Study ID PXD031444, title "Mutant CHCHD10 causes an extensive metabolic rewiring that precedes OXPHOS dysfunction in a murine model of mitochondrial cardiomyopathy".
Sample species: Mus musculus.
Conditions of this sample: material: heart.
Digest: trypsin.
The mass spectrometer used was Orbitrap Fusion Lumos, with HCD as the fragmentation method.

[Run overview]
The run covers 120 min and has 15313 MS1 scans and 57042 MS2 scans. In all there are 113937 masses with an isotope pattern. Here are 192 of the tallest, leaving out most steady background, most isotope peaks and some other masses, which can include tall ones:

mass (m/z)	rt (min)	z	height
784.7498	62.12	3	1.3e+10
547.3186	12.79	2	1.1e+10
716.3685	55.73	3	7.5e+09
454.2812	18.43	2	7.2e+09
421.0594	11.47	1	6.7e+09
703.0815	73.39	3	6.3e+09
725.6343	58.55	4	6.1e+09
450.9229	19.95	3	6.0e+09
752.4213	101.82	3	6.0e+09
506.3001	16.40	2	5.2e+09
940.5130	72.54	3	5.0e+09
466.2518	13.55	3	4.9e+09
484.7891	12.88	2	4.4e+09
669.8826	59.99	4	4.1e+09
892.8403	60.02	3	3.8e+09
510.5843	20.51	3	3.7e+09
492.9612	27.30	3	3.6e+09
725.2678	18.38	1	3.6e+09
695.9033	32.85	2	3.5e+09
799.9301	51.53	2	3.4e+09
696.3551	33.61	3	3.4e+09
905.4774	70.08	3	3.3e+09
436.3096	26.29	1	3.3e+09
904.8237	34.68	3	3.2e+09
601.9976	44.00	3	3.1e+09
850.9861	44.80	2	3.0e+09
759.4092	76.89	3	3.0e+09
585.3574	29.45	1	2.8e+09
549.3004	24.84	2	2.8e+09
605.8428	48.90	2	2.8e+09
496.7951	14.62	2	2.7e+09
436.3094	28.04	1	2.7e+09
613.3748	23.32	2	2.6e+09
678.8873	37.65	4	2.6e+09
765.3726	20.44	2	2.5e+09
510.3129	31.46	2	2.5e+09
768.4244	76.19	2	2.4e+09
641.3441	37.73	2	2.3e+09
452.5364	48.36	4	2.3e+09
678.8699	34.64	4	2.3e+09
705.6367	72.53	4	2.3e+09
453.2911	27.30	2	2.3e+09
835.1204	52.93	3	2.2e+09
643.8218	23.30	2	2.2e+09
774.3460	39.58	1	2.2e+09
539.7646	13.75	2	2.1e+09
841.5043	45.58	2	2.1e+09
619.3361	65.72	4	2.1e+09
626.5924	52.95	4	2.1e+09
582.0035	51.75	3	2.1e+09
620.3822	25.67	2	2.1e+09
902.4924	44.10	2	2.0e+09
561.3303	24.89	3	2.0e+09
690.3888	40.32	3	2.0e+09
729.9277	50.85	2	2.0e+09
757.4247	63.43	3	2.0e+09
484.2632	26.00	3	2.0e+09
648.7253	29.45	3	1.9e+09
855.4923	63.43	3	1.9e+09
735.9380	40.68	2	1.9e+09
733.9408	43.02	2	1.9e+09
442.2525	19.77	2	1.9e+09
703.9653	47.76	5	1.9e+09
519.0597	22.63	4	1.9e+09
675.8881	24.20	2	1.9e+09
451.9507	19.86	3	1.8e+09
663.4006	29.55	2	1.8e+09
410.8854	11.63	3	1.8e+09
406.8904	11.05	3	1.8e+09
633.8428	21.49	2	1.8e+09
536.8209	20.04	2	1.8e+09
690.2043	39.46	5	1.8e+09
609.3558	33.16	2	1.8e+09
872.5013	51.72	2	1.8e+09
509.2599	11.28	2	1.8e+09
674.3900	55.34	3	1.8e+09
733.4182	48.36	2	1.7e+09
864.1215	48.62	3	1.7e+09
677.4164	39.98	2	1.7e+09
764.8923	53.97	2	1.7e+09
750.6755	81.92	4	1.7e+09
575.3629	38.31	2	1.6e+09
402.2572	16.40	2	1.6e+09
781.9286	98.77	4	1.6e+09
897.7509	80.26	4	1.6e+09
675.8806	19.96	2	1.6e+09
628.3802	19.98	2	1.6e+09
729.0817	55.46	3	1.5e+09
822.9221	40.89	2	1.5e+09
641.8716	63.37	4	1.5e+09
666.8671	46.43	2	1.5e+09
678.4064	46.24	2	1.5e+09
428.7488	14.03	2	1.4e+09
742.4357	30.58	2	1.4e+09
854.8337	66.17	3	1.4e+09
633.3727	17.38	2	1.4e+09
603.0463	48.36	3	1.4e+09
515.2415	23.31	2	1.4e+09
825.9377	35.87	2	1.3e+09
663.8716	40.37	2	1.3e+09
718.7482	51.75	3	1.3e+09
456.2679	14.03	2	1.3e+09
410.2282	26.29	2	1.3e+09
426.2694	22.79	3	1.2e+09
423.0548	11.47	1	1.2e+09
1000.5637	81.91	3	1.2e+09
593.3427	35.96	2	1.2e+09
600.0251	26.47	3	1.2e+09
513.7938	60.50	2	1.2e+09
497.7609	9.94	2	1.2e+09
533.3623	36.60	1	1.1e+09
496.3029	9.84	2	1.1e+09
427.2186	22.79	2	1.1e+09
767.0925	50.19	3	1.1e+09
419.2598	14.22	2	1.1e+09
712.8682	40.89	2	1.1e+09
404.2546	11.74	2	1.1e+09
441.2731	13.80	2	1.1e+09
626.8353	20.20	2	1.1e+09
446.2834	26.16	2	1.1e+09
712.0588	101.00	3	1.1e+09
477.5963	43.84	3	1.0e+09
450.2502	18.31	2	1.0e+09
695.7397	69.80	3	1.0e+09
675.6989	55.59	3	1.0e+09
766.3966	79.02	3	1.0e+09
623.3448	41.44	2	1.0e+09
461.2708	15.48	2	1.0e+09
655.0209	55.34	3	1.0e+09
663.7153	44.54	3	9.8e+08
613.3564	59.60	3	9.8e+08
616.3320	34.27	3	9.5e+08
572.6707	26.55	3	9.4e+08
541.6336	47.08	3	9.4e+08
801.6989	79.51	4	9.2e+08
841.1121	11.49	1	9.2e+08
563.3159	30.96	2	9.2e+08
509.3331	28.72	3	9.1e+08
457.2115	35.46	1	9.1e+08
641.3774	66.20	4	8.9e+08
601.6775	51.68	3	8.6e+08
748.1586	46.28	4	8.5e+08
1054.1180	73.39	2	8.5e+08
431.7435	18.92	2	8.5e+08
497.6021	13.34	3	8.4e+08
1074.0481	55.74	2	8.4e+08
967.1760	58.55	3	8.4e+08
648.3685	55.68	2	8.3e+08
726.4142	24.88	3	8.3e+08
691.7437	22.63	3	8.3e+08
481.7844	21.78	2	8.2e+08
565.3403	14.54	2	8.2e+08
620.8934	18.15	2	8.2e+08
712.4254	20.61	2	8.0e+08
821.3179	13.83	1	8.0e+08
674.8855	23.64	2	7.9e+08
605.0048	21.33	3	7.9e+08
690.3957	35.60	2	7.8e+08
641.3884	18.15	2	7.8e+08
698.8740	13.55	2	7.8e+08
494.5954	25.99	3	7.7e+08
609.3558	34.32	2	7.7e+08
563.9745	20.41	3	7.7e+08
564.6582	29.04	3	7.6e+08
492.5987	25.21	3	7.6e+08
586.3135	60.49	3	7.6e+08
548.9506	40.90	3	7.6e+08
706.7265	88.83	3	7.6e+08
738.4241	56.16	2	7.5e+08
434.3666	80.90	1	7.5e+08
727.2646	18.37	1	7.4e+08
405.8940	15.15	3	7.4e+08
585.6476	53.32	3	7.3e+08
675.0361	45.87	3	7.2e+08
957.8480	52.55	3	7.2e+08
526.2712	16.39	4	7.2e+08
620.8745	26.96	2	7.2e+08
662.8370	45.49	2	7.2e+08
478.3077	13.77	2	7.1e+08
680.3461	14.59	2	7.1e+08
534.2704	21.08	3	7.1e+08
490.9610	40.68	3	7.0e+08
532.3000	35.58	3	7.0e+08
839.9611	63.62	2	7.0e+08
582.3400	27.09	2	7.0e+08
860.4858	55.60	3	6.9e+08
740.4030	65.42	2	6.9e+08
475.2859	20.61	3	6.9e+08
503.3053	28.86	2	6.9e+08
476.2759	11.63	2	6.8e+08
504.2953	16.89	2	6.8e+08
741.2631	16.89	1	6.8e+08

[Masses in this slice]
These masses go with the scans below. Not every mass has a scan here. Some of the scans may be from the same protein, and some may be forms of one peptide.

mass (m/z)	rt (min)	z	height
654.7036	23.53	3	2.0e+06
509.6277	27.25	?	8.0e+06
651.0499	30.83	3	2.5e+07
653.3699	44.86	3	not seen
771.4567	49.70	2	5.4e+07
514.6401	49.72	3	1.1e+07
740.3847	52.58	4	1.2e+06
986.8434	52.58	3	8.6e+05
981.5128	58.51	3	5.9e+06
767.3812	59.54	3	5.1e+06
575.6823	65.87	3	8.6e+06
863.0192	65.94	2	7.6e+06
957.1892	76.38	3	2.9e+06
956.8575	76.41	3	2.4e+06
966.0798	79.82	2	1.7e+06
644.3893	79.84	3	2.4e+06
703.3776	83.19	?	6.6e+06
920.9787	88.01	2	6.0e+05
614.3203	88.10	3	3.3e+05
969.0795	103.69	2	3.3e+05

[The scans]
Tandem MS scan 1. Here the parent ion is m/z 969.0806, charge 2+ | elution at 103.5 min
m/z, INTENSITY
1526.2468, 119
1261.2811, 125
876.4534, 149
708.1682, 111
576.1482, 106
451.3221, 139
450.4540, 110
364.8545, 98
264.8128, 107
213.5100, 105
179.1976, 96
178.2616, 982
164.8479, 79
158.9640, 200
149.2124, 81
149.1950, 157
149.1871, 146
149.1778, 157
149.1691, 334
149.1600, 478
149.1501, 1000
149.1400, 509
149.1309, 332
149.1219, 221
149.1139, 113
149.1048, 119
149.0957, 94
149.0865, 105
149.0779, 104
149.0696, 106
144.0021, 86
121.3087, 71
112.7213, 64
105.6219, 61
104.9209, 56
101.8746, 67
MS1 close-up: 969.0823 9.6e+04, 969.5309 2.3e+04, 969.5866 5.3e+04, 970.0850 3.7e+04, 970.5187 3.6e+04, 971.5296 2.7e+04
Putative peptide: none found

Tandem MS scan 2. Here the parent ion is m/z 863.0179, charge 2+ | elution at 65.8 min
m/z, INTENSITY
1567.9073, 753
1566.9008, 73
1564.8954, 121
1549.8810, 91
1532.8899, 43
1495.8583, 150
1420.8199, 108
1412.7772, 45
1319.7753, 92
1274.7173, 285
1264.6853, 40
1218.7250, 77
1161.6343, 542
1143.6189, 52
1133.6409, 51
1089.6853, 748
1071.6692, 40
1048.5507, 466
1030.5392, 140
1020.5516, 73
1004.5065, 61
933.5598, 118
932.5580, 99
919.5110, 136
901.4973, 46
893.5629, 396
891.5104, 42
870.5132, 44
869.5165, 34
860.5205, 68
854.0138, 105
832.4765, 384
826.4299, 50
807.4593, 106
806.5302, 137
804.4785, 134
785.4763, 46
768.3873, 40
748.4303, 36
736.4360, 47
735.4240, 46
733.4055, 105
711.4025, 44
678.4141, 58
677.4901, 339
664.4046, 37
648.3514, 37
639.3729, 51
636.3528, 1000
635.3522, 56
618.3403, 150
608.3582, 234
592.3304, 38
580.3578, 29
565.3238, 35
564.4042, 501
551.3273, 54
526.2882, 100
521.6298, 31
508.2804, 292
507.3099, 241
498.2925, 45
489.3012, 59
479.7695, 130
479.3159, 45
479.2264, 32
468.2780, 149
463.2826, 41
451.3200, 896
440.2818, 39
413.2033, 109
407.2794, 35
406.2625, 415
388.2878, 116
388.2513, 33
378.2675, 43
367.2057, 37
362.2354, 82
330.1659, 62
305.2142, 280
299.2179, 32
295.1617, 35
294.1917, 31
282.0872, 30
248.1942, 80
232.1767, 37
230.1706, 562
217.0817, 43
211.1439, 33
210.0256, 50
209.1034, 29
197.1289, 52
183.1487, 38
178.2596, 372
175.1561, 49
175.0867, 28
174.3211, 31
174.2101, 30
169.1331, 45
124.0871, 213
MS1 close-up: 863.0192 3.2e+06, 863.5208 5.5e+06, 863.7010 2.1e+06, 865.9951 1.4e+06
Putative peptide: [+304.2071]-TTEPVSELLK[+304.2071] (prob. 0.99)
Protein: Cathepsin D (Ctsd, P18242)
Fragment ions:
636.3528: b3
451.3200: y1
1089.6853: y7
1161.6343: b8
564.4042: y2
1048.5507: b7
406.2625: b1
893.5629: y5
832.4765: b5
677.4901: y3
1274.7173: b9
305.2142: cleaved tag
507.3099: b2
608.3582: a3
618.3403: b3-H2O
1030.5392: b7-H2O
806.5302: y4
919.5110: b6
804.4785: a5
413.2033: internal EPVS
733.4055: b4
854.0138: precursor-H2O²⁺
526.2882: internal PVSEL
1319.7753: y9
1218.7250: y8
1020.5516: a7
330.1659: internal SEL
489.3012: b2-H2O
197.1289: internal PV
1143.6189: b8-H2O
639.3729: internal PVSELL
1133.6409: a8
901.4973: b6-H2O
169.1331: internal PV-CO
479.3159: a2
217.0817: internal SE
378.2675: a1
891.5104: a6
1071.6692: y7-H2O

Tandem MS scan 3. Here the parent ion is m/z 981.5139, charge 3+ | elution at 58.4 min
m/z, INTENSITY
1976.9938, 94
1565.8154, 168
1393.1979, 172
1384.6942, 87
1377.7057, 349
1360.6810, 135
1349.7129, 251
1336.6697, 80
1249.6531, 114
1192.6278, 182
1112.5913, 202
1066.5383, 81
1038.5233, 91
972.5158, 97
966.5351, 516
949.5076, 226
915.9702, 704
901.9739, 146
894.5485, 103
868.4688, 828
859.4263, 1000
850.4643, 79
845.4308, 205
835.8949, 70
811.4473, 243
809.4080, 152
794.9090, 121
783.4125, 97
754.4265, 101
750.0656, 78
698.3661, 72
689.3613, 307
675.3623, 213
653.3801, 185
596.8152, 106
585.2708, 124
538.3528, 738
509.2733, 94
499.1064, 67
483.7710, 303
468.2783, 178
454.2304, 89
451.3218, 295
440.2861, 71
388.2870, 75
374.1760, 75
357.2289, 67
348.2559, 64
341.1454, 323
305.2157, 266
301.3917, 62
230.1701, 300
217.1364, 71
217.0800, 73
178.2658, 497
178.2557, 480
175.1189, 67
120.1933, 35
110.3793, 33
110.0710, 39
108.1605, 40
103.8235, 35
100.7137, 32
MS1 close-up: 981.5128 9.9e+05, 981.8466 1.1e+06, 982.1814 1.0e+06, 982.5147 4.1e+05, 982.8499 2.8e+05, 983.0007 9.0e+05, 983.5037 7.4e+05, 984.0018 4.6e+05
Putative peptide: [+304.2071]-YLNRDPEGQPGGELMLGGTDSK[+304.2071] (prob. 0.99)
Protein: Cathepsin D (Ctsd, P18242)
Fragment ions:
859.4263: b13²⁺
868.4688: y6
538.3528: y2
915.9702: b14²⁺
966.5351: b5
1377.7057: b9
341.1454: internal PGGE
689.3613: b9²⁺
483.7710: b5²⁺
451.3218: y1
305.2157: cleaved tag
1349.7129: a9
811.4473: y5
949.5076: b5-NH3
1112.5913: y8
653.3801: y3
1192.6278: b7
468.2783: b1
1565.8154: y13
1360.6810: b9-NH3
585.2708: internal PGGELM
794.9090: b12²⁺
1249.6531: b8
596.8152: b7²⁺
754.4265: y4
783.4125: y13²⁺
1976.9938: y17
454.2304: internal PGGEL
1066.5383: b17²⁺
850.4643: y6-H2O
374.1760: internal ELM
217.0800: internal TD
440.2861: a1

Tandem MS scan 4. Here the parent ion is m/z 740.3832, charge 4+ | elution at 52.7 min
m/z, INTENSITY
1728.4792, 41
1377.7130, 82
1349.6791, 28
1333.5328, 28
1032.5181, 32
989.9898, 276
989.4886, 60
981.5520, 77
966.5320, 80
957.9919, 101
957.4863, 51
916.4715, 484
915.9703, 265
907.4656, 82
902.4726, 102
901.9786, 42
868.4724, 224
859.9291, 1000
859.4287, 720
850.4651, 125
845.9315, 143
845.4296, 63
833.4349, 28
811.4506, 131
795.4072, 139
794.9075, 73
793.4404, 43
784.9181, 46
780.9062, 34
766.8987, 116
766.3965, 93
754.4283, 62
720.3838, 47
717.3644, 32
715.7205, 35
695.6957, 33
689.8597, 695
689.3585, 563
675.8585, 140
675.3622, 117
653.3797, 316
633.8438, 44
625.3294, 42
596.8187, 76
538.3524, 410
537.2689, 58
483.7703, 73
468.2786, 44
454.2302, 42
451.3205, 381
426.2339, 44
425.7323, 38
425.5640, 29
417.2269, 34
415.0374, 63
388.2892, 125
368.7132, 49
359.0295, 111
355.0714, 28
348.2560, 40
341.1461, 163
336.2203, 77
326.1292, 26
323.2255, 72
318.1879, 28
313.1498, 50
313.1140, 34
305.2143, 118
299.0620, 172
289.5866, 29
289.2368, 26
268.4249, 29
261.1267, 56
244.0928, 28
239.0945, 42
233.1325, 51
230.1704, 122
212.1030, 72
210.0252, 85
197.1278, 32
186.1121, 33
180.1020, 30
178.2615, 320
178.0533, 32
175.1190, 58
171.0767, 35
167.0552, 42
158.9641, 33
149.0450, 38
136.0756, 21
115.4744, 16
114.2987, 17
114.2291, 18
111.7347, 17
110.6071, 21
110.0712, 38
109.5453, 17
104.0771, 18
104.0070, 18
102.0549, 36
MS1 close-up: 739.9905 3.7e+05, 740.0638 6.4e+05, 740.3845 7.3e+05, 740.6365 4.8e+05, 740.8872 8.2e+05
Relative to scan 3, this peptide measures about 15.98 Da heavier. Recurring here: scan 3's b13²⁺, b14²⁺, y1, y2, y3, y4, y5 and y6.
Putative peptide: [+304.2071]-YLNRDPEGQPGGELM[+15.9949]LGGTDSK[+304.2071] (prob. 0.99)
Protein: Cathepsin D (Ctsd, P18242)
Fragment ions:
859.9291: b13²⁺ iso1
859.4287: b13²⁺
689.8597: b9²⁺ iso1
689.3585: b9²⁺
916.4715: b14²⁺ iso1
538.3524: y2
451.3205: y1
653.3797: y3
915.9703: b14²⁺
868.4724: y6
341.1461: internal PGGE
795.4072: b12²⁺ iso1
811.4506: y5
850.4651: y6-H2O
305.2143: cleaved tag
766.8987: b11²⁺ iso1
766.3965: b11²⁺
907.4656: b14-NH3²⁺
1377.7130: b9
966.5320: b5
981.5520: y7
596.8187: b7²⁺
483.7703: b5²⁺
794.9075: b12²⁺
212.1030: internal PGG
754.4283: y4
989.4886: b15²⁺
368.7132: y4-H2O²⁺
468.2786: b1
793.4404: y5-H2O
625.3294: b8²⁺
454.2302: internal PGGEL
425.7323: y6-H2O²⁺
102.0549: imm(E)
318.1879: y3-H2O²⁺
244.0928: internal GGE
136.0756: imm(Y)

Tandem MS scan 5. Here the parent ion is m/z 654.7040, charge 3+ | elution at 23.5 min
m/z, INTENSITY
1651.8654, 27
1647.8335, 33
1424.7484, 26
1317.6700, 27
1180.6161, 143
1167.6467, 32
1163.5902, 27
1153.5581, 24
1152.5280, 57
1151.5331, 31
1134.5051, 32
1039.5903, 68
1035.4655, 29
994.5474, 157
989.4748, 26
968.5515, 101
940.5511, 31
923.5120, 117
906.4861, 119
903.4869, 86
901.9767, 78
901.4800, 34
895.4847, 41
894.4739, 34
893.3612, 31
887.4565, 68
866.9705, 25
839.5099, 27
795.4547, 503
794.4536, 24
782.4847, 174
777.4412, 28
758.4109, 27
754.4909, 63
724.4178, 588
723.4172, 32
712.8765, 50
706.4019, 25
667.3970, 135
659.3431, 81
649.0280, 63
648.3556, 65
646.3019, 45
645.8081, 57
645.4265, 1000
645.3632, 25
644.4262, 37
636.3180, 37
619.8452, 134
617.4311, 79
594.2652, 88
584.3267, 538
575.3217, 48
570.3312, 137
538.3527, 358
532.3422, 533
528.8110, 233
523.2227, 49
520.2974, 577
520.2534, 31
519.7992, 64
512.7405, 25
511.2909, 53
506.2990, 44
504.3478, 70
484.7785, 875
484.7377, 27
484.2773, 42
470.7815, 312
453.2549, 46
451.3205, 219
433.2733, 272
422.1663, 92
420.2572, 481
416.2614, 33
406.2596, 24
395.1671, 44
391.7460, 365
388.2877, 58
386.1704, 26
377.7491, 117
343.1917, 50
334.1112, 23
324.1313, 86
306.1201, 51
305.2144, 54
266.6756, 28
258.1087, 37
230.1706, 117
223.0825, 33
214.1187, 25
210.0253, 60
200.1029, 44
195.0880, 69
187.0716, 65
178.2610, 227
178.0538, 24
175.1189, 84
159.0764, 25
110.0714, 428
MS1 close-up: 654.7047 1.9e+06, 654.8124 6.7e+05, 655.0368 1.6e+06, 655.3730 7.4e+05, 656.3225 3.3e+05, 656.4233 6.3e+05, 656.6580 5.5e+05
Putative peptide: [+304.2071]-QVLHGEAQAGESK[+304.2071] (prob. 0.99)
Protein: Adenylyltransferase and sulfurtransferase MOCS3 (Mocs3, A2BDX3)
Fragment ions:
645.4265: b3
484.7785: b6²⁺
724.4178: y4
520.2974: b7²⁺
584.3267: b8²⁺
532.3422: b2
795.4547: y5
420.2572: b5²⁺
110.0714: imm(H)
391.7460: b4²⁺
538.3527: y2
433.2733: b1
451.3205: y1
782.4847: b4
994.5474: y7
1180.6161: y9
667.3970: y3
619.8452: b9²⁺
906.4861: y6-NH3
923.5120: y6
968.5515: b6
324.1313: internal HGE
659.3431: y10²⁺
617.4311: a3
504.3478: a2
195.0880: internal HG
1039.5903: b7
187.0716: internal GE
648.3556: b10²⁺
649.0280: precursor-NH3³⁺
754.4909: a4
305.2144: cleaved tag
511.2909: b7-H2O²⁺
306.1201: internal HGE-H2O
712.8765: b11²⁺
575.3217: b8-H2O²⁺
453.2549: y6-H2O²⁺
395.1671: internal HGEA
200.1029: internal AQ
258.1087: internal GEA
1167.6467: b8
940.5511: a6
777.4412: y5-H2O
1163.5902: y9-NH3
839.5099: b5
1317.6700: y10
1424.7484: b11
386.1704: internal GEAQ
706.4019: y4-H2O
159.0764: internal GE-CO

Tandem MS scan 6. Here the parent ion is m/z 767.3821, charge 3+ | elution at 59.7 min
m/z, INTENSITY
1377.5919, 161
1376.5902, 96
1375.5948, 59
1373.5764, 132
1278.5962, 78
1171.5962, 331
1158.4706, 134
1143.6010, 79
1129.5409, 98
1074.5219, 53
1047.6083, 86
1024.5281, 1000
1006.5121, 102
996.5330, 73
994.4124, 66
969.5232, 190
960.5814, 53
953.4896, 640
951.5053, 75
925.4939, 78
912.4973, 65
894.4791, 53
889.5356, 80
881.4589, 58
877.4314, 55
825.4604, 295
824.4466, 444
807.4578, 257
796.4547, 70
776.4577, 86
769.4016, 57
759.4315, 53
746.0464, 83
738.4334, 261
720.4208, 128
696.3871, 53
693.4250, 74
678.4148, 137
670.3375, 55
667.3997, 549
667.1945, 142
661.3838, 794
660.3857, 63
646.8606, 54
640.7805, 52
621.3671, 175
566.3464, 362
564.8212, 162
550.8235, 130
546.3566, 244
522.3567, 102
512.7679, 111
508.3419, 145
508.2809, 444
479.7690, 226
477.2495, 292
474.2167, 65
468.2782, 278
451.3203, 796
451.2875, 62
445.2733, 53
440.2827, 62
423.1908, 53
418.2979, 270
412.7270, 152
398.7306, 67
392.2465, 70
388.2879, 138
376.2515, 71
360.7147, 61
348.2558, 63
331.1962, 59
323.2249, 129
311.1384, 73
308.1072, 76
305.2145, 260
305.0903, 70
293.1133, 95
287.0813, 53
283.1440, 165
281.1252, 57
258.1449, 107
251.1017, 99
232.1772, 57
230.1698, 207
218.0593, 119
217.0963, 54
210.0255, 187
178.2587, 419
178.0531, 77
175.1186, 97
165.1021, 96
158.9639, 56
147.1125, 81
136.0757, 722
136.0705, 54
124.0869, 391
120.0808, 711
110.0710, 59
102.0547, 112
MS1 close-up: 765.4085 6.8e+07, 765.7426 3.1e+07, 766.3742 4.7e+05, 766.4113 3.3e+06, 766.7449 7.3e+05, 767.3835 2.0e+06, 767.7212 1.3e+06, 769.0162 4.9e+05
Putative peptide: [+304.2071]-LQDYEAFC[+57.0215]GSSATDK[+304.2071] (prob. 0.99)
Protein: Adenylyltransferase and sulfurtransferase MOCS3 (Mocs3, A2BDX3)
Fragment ions:
1024.5281: b6
451.3203: y1
661.3838: b3
136.0757: imm(Y)
120.0808: imm(F)
953.4896: b5
667.3997: y3
824.4466: b4
566.3464: y2
1171.5962: b7
825.4604: y5
418.2979: b1
738.4334: y4
305.2145: cleaved tag
807.4578: y5-H2O
546.3566: b2
969.5232: y7
720.4208: y4-H2O
218.0593: internal C[+57.0215]G
102.0547: imm(E)
1006.5121: b6-H2O
1129.5409: y8
293.1133: internal YE
1143.6010: a7
925.4939: a5
308.1072: internal FC[+57.0215]
951.5053: y7-H2O
996.5330: a6
305.0903: internal C[+57.0215]GS
796.4547: a4
912.4973: y6
360.7147: y4-H2O²⁺
287.0813: internal C[+57.0215]GS-H2O
894.4791: y6-H2O

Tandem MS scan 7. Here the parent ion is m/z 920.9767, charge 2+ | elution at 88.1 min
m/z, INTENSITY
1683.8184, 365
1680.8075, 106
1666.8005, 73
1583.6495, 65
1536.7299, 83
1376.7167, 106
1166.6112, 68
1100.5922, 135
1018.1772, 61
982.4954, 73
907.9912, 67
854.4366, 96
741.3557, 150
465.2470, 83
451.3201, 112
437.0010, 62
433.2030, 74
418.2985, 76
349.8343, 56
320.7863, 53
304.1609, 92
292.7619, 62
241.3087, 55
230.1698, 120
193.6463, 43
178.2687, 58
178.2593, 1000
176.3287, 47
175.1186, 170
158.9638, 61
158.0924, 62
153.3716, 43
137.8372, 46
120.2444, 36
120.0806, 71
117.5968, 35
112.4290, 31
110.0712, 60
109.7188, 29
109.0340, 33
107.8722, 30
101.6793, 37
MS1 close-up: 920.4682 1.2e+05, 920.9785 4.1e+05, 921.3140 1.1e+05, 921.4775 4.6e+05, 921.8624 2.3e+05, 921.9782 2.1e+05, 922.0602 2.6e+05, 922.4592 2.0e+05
Putative peptide: [+304.2071]-C[+57.0215]FELQALLEEER (prob. 0.99)
Protein: Sarcolemmal membrane-associated protein (Slmap, Q3URD3)
Fragment ions:
175.1186: y1
741.3557: b3
1100.5922: y9
1376.7167: y11
854.4366: b4
304.1609: y2
465.2470: b1
433.2030: y3
982.4954: b5
120.0806: imm(F)
1166.6112: b7
158.0924: y1-NH3

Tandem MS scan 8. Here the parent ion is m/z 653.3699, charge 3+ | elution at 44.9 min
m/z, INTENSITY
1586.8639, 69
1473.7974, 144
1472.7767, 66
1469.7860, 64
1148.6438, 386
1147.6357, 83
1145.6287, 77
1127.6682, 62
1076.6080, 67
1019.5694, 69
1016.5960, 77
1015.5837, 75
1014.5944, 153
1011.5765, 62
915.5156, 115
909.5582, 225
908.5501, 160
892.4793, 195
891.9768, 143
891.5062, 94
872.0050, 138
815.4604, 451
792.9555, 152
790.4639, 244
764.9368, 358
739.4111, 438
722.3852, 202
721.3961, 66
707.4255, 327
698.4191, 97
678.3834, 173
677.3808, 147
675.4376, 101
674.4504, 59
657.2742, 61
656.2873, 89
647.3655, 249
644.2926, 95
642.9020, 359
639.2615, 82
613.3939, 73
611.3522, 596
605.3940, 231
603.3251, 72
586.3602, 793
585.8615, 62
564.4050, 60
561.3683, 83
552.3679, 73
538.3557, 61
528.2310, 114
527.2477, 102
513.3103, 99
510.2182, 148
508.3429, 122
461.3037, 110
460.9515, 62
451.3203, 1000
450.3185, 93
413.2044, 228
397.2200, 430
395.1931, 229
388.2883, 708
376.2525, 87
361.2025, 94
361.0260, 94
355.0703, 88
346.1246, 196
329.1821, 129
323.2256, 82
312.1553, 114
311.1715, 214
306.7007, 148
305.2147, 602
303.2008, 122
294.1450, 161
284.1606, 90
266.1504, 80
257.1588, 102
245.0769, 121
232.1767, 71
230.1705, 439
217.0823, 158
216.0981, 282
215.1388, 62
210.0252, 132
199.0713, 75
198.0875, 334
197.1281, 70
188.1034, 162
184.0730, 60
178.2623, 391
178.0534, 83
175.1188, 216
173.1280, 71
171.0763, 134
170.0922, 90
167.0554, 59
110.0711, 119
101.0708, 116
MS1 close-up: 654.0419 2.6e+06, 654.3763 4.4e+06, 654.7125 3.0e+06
Putative peptide: QSITDELK[+304.2071]QC[+57.0215]K[+304.2071] (prob. 0.99)
Protein: Sarcolemmal membrane-associated protein (Slmap, Q3URD3)
Fragment ions:
451.3203: y1
586.3602: y4²⁺
305.2147: cleaved tag
611.3522: y2
815.4604: y8²⁺
739.4111: y3
642.9020: y5²⁺
764.9368: y7²⁺
198.0875: b2-H2O
707.4255: y6²⁺
216.0981: b2
647.3655: precursor-H2O³⁺
790.4639: internal DELK[+304.2071]
413.2044: b4-NH3
311.1715: b3-H2O
722.3852: y3-NH3
346.1246: internal TDE
188.1034: a2
217.0823: internal TD
872.0050: y9²⁺
329.1821: b3
245.0769: internal DE
101.0708: a1
915.5156: y10²⁺
312.1553: b3-NH3
528.2310: b5-NH3
527.2477: b5-H2O
675.4376: internal ELK[+304.2071]
698.4191: y6-H2O²⁺
656.2873: b6-H2O
561.3683: internal K[+304.2071]Q
199.0713: b2-NH3
197.1281: internal IT-H2O
721.3961: y3-H2O
215.1388: internal IT
657.2742: b6-NH3
674.4504: internal LK[+304.2071]Q

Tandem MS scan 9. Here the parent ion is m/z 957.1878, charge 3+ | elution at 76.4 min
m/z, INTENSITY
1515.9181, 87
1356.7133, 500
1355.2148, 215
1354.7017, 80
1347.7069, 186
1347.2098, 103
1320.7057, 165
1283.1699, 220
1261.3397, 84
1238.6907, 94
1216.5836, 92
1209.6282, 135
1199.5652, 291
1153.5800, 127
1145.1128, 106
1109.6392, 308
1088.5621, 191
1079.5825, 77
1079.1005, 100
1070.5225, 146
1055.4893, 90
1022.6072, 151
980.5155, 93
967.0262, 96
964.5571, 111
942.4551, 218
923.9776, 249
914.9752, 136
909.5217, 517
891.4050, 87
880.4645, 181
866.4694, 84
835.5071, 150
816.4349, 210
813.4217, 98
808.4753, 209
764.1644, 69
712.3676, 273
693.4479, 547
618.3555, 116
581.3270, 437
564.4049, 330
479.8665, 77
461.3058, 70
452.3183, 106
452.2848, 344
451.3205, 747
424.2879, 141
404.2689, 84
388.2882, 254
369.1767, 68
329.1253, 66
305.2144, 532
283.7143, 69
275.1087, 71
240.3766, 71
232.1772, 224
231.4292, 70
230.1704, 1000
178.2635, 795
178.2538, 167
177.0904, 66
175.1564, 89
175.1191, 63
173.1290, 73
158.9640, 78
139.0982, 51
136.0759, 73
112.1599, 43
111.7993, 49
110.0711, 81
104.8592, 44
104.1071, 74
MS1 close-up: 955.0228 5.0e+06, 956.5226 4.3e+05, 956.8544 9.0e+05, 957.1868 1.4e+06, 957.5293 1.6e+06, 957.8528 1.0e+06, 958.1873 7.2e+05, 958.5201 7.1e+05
Putative peptide: [+304.2071]-FEMTEQEK[+304.2071]QSITDELK[+304.2071] as its M+1 isotope (prob. 0.99)
Protein: Sarcolemmal membrane-associated protein (Slmap, Q3URD3)
Fragment ions:
451.3205: y1
693.4479: y3
305.2144: cleaved tag
909.5217: y5
581.3270: b2
452.2848: b1
564.4049: y2
1109.6392: y7
1199.5652: b7
712.3676: b3
923.9776: b10²⁺
942.4551: b5
816.4349: b8²⁺
808.4753: y4
1088.5621: b13²⁺
880.4645: b9²⁺
1022.6072: y6
835.5071: y9²⁺
1070.5225: b6
424.2879: a1
914.9752: b10-H2O²⁺
1209.6282: b15²⁺
1079.1005: y13²⁺
813.4217: b4
980.5155: b11²⁺

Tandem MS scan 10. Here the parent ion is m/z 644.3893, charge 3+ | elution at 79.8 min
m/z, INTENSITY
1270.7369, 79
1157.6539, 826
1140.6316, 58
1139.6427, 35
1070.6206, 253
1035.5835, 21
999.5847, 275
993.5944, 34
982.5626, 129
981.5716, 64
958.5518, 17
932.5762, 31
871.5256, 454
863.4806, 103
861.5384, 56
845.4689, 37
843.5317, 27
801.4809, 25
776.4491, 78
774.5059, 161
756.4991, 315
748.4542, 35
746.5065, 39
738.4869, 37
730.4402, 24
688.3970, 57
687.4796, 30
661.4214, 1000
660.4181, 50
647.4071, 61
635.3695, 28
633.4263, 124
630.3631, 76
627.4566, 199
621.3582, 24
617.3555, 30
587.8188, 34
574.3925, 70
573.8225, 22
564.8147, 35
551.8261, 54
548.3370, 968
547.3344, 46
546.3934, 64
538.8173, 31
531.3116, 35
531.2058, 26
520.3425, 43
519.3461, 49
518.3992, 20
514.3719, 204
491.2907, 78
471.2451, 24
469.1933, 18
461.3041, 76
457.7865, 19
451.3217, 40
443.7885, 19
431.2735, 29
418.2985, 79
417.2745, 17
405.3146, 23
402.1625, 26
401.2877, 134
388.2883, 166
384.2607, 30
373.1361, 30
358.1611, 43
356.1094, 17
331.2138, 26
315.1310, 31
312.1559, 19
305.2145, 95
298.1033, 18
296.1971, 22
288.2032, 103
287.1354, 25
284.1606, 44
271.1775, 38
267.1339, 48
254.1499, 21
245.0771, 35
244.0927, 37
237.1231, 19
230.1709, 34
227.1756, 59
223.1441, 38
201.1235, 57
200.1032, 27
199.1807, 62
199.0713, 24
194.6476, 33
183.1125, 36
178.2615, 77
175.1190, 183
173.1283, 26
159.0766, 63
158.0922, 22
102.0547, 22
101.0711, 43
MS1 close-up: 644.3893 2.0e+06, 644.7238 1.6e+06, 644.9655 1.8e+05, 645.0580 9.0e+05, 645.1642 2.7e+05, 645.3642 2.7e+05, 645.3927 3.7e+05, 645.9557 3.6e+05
Putative peptide: DK[+304.2071]LLSAQDEILLLR (prob. 0.99)
Protein: Sarcolemmal membrane-associated protein (Slmap, Q3URD3)
Fragment ions:
661.4214: b3
548.3370: b2
1157.6539: y10
871.5256: y7
756.4991: y6
999.5847: y8
1070.6206: y9
514.3719: y4
627.4566: y5
175.1190: y1
774.5059: b4
401.2877: y3
982.5626: y8-NH3
633.4263: a3
288.2032: y2
305.2145: cleaved tag
1270.7369: y11
491.2907: y8-H2O²⁺
546.3934: internal K[+304.2071]L
981.5716: y8-H2O
159.0766: internal SA
199.1807: internal LL-CO
227.1756: internal LL
1140.6316: y10-NH3
201.1235: internal LS
861.5384: b5
358.1611: internal DEI
520.3425: a2
101.0711: imm(Q)
746.5065: a4
271.1775: y2-NH3
244.0927: internal QD
738.4869: y6-H2O
183.1125: internal LS-H2O
1139.6427: y10-H2O
245.0771: internal DE
531.3116: b2-NH3
315.1310: internal AQD
932.5762: b6
384.2607: y3-NH3
373.1361: internal QDE
431.2735: b5²⁺
200.1032: internal AQ
843.5317: b5-H2O
402.1625: internal SAQD
331.2138: b3²⁺
173.1283: internal LS-CO
287.1354: internal SAQ
471.2451: internal DEIL
102.0547: imm(E)
158.0922: y1-NH3
518.3992: internal K[+304.2071]L-CO
457.7865: b6-H2O²⁺

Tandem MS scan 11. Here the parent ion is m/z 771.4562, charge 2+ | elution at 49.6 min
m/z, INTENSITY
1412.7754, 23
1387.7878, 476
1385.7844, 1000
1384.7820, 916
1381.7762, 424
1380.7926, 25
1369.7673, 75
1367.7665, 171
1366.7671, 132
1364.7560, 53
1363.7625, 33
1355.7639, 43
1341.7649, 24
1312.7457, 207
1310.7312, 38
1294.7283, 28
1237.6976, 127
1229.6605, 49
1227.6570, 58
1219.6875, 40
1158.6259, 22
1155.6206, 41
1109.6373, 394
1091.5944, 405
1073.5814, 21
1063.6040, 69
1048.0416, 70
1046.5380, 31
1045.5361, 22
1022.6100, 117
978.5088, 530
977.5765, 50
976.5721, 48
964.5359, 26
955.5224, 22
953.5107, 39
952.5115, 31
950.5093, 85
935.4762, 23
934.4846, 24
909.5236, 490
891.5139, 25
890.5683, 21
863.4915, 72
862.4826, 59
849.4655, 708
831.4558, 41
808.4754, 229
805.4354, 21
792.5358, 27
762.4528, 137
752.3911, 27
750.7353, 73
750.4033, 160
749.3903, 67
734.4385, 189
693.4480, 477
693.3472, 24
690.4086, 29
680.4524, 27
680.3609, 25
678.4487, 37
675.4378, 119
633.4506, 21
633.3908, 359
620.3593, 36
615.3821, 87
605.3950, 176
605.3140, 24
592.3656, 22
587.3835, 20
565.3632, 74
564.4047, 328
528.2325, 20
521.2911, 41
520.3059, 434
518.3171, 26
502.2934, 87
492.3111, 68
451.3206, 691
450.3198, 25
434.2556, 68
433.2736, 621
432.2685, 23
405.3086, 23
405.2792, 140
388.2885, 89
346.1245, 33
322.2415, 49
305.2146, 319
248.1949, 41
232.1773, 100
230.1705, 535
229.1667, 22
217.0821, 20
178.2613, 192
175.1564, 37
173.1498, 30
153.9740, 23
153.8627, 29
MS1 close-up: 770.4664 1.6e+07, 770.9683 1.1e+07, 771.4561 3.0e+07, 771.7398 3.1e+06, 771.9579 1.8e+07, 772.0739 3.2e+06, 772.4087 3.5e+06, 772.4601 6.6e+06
Putative peptide: [+304.2071]-QSITDELK[+304.2071] (prob. 0.99)
Protein: Sarcolemmal membrane-associated protein (Slmap, Q3URD3)
Fragment ions:
849.4655: b5
451.3206: y1
433.2736: b1
978.5088: b6
909.5236: y5
693.4480: y3
520.3059: b2
1091.5944: b7
1109.6373: y7
633.3908: b3
564.4047: y2
305.2146: cleaved tag
808.4754: y4
734.4385: b4
605.3950: a3
405.2792: a1
762.4528: precursor-H2O²⁺
675.4378: y3-H2O
1022.6100: y6
615.3821: b3-H2O
502.2934: b2-H2O
950.5093: a6
1063.6040: a7
492.3111: a2
831.4558: b5-H2O
346.1245: internal TDE
891.5139: y5-H2O
1073.5814: b7-H2O
217.0821: internal TD

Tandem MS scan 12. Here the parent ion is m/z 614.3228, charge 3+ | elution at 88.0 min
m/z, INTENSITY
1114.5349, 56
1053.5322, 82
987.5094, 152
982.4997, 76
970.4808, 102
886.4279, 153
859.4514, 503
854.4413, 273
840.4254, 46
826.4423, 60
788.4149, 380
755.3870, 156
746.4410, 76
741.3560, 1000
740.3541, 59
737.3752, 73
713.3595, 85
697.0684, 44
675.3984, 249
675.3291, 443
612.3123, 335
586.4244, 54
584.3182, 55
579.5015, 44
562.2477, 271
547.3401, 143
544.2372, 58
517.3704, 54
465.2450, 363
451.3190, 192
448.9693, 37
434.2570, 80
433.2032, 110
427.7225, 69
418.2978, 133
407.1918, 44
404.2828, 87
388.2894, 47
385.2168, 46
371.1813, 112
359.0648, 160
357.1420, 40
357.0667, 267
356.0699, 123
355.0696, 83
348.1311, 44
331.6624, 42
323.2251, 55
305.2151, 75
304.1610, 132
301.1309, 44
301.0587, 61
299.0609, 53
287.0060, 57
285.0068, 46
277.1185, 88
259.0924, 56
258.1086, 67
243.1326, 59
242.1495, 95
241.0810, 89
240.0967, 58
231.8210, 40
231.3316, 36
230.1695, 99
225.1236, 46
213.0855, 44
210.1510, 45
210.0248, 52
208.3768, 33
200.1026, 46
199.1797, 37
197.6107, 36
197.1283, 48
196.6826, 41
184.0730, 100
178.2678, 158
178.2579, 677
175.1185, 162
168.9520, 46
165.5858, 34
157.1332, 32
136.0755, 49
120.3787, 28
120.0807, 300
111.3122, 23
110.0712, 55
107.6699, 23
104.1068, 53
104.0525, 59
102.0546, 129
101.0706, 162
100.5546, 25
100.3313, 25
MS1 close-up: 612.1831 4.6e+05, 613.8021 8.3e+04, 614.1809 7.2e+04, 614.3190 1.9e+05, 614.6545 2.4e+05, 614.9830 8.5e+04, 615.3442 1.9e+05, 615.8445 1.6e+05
Same neutral mass as scan 7, at another charge and at about the same time. Shared peaks include that scan's b1, b3, b4, b5, y1, y2 and y3.
Putative peptide: [+304.2071]-C[+57.0215]FELQALLEEER (prob. 0.99)
Protein: Sarcolemmal membrane-associated protein (Slmap, Q3URD3)
Fragment ions:
741.3560: b3
859.4514: y7
675.3291: y5
788.4149: y6
465.2450: b1
612.3123: b2
120.0807: imm(F)
854.4413: b4
562.2477: y4
101.0706: imm(Q)
175.1185: y1
987.5094: y8
304.1610: y2
102.0546: imm(E)
433.2032: y3
970.4808: y8-NH3
242.1495: internal LQ
241.0810: internal EE-H2O
277.1185: internal FE
713.3595: a3
1053.5322: b6
982.4997: b5
305.2151: cleaved tag
826.4423: a4
243.1326: internal EL
544.2372: y4-H2O
259.0924: internal EE
584.3182: a2
225.1236: internal EL-H2O
200.1026: internal QA

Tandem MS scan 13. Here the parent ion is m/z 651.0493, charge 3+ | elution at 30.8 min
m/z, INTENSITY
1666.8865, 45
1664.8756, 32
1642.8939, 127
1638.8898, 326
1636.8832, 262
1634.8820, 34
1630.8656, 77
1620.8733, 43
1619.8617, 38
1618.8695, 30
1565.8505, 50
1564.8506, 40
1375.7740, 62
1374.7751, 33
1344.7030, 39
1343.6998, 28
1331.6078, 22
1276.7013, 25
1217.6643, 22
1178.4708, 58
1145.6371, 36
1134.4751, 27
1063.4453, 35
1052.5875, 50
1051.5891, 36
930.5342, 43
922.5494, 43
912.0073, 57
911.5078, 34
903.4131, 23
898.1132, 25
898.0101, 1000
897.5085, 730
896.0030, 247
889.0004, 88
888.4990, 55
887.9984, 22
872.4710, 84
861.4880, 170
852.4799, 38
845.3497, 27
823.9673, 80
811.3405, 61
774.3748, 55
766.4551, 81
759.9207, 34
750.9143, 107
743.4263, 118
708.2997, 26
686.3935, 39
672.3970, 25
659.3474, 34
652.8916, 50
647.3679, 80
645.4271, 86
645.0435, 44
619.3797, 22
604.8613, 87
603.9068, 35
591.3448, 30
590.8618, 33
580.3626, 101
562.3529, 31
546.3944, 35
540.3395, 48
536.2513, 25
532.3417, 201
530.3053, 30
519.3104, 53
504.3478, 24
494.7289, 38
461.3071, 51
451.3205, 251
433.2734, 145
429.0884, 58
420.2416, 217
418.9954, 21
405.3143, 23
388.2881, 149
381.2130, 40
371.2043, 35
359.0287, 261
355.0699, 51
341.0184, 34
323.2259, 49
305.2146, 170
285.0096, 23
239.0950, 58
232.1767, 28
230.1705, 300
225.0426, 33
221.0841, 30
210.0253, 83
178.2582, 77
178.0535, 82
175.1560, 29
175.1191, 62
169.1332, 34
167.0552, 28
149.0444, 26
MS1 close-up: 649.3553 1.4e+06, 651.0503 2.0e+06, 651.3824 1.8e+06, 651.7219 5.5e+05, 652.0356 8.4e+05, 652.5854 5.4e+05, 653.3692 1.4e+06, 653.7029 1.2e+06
Putative peptide: [+304.2071]-DVQK[+304.2071]EYEK[+304.2071] (prob. 0.99)
Protein: Sarcolemmal membrane-associated protein (Slmap, Q3URD3)
Fragment ions:
451.3205: y1
420.2416: b1
305.2146: cleaved tag
743.4263: y3
750.9143: b7²⁺
580.3626: y2
604.8613: b5²⁺
872.4710: y4
766.4551: y7²⁺
647.3679: b3
519.3104: b2
652.8916: y5²⁺
540.3395: b4²⁺
645.0435: precursor-H2O³⁺
686.3935: b6²⁺
562.3529: y2-H2O
619.3797: a3

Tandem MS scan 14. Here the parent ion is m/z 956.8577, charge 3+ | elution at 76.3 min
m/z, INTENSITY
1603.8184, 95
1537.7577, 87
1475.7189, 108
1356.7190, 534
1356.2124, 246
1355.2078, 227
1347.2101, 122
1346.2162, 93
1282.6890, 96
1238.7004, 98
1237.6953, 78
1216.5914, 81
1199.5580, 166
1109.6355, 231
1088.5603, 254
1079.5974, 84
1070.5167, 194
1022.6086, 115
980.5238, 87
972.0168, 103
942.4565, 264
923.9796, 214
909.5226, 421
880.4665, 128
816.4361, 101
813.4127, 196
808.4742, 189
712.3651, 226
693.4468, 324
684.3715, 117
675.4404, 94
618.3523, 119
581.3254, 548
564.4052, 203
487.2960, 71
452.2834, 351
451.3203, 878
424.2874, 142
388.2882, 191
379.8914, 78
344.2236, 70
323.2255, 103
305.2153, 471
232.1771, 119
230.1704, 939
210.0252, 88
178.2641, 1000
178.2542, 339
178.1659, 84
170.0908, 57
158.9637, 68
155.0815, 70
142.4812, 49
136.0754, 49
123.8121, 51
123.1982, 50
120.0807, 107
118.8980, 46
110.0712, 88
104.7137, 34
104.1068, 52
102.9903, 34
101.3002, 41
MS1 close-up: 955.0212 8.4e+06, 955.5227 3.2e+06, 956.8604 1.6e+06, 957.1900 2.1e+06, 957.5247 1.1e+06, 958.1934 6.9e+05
Relative to scan 11, this peptide measures about 1326.65 Da heavier. Recurring here: scan 11's y1, y2, y3, y4, y5, y6 and y7.
Putative peptide: [+304.2071]-FEMTEQEK[+304.2071]QSITDELK[+304.2071] (prob. 0.99)
Protein: Sarcolemmal membrane-associated protein (Slmap, Q3URD3)
Fragment ions:
451.3203: y1
581.3254: b2
305.2153: cleaved tag
909.5226: y5
452.2834: b1
693.4468: y3
942.4565: b5
1088.5603: b13²⁺
1109.6355: y7
712.3651: b3
923.9796: b10²⁺
564.4052: y2
813.4127: b4
1070.5167: b6
808.4742: y4
1199.5580: b7
424.2874: a1
880.4665: b9²⁺
684.3715: a3
1022.6086: y6
120.0807: imm(F)
972.0168: b11-NH3²⁺
816.4361: b8²⁺
1238.7004: y8 iso1
675.4404: y3-H2O
980.5238: b11²⁺
1237.6953: y8

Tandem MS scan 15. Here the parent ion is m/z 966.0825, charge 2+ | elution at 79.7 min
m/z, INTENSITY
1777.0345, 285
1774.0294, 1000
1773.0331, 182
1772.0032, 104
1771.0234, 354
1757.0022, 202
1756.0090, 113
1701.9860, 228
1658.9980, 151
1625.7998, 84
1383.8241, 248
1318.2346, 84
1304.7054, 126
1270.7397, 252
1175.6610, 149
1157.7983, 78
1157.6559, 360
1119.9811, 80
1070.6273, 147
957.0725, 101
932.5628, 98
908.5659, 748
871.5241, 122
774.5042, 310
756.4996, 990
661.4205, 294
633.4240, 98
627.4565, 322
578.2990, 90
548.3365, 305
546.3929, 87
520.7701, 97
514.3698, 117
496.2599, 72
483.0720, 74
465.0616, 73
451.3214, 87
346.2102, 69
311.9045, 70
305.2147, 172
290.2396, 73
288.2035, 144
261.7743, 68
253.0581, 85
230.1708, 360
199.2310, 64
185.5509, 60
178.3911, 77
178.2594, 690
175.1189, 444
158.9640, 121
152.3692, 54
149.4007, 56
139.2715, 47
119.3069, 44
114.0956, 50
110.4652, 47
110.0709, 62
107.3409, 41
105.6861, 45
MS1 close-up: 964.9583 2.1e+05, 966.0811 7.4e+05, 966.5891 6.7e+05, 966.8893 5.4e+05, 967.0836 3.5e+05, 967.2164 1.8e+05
The same neutral mass as scan 10, at another charge and at about the same time. Recurring here: scan 10's y2, y4, y5, y6, y7, y9, y10 and y11.
Putative peptide: DK[+304.2071]LLSAQDEILLLR (prob. 0.99)
Protein: Sarcolemmal membrane-associated protein (Slmap, Q3URD3)
Fragment ions:
756.4996: y6
908.5659: y13²⁺
175.1189: y1
1157.6559: y10
627.4565: y5
774.5042: b4
548.3365: b2
661.4205: b3
1270.7397: y11
1383.8241: y12
305.2147: cleaved tag
1175.6610: b8
1070.6273: y9
288.2035: y2
1304.7054: b9
871.5241: y7
514.3698: y4
957.0725: precursor-H2O²⁺
633.4240: a3
546.3929: internal K[+304.2071]L

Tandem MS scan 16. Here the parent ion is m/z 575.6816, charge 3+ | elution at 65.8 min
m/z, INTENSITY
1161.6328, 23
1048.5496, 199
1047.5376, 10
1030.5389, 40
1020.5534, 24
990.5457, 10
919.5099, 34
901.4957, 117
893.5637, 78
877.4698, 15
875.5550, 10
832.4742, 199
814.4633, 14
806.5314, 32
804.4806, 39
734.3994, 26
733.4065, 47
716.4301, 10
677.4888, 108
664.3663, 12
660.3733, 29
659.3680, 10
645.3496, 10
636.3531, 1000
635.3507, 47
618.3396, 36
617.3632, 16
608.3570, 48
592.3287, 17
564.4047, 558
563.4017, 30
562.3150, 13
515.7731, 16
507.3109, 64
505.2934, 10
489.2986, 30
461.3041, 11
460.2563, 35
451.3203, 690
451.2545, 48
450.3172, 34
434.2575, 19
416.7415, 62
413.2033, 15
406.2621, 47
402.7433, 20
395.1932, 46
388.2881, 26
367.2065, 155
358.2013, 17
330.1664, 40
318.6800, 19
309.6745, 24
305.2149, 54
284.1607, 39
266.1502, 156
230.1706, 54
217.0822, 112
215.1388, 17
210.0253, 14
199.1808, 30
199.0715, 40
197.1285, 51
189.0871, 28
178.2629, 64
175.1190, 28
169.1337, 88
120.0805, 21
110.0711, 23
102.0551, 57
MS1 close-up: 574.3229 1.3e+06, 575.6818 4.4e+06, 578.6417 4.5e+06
The same neutral mass as scan 2, at another charge and at about the same time. Recurring here: scan 2's b6, b7, b8, y1, y2, y3, y4 and y5.
Putative peptide: [+304.2071]-TTEPVSELLK[+304.2071] (prob. 0.99)
Protein: Cathepsin D (Ctsd, P18242)
Fragment ions:
636.3531: b3
451.3203: y1
564.4047: y2
1048.5496: b7
832.4742: b5
266.1502: internal PVS-H2O
901.4957: b6-H2O
217.0822: internal SE
677.4888: y3
169.1337: internal PV-CO
893.5637: y5
507.3109: b2
102.0551: imm(E)
305.2149: cleaved tag
197.1285: internal PV
608.3570: a3
406.2621: b1
733.4065: b4
1030.5389: b7-H2O
330.1664: internal SEL
199.0715: internal SE-H2O
804.4806: a5
284.1607: internal PVS
618.3396: b3-H2O
919.5099: b6
806.5314: y4
489.2986: b2-H2O
189.0871: internal SE-CO
1020.5534: a7
1161.6328: b8
413.2033: internal EPVS
814.4633: b5-H2O
875.5550: y5-H2O

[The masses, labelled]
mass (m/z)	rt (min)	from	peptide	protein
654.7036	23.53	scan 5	[+304.2071]-QVLHGEAQAGESK[+304.2071]	Mocs3
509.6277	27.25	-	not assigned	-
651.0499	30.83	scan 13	[+304.2071]-DVQK[+304.2071]EYEK[+304.2071]	Slmap
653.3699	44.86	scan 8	QSITDELK[+304.2071]QC[+57.0215]K[+304.2071]	Slmap
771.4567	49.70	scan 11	[+304.2071]-QSITDELK[+304.2071]	Slmap
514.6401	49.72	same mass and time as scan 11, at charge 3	[+304.2071]-QSITDELK[+304.2071]	Slmap
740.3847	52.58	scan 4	[+304.2071]-YLNRDPEGQPGGELM[+15.9949]LGGTDSK[+304.2071]	Ctsd
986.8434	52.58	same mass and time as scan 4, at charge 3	[+304.2071]-YLNRDPEGQPGGELM[+15.9949]LGGTDSK[+304.2071]	Ctsd
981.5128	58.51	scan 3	[+304.2071]-YLNRDPEGQPGGELMLGGTDSK[+304.2071]	Ctsd
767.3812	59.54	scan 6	[+304.2071]-LQDYEAFC[+57.0215]GSSATDK[+304.2071]	Mocs3
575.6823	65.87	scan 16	[+304.2071]-TTEPVSELLK[+304.2071]	Ctsd
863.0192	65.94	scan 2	[+304.2071]-TTEPVSELLK[+304.2071]	Ctsd
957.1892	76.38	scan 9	[+304.2071]-FEMTEQEK[+304.2071]QSITDELK[+304.2071] as its M+1 isotope	Slmap
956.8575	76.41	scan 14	[+304.2071]-FEMTEQEK[+304.2071]QSITDELK[+304.2071]	Slmap
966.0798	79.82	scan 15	DK[+304.2071]LLSAQDEILLLR	Slmap
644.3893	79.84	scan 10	DK[+304.2071]LLSAQDEILLLR	Slmap
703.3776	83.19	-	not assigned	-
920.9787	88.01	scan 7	[+304.2071]-C[+57.0215]FELQALLEEER	Slmap
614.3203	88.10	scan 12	[+304.2071]-C[+57.0215]FELQALLEEER	Slmap
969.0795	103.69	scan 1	not assigned	-

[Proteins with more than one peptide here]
- Scans 2, 3, 4 and 16: 2 peptides of Cathepsin D (Ctsd, P18242). These scans cover residues 63-72 and 230-251 of its 410 residues.
- Scans 5 and 6: 2 peptides of Adenylyltransferase and sulfurtransferase MOCS3 (Mocs3, A2BDX3). These scans cover residues 125-137 and 309-323 of its 460 residues.
- Scans 7, 8, 9, 10, 11, 12, 13, 14 and 15: 6 peptides of Sarcolemmal membrane-associated protein (Slmap, Q3URD3). These scans cover residues 537-548, 592-605, 766-773 and 785-803 of its 845 residues.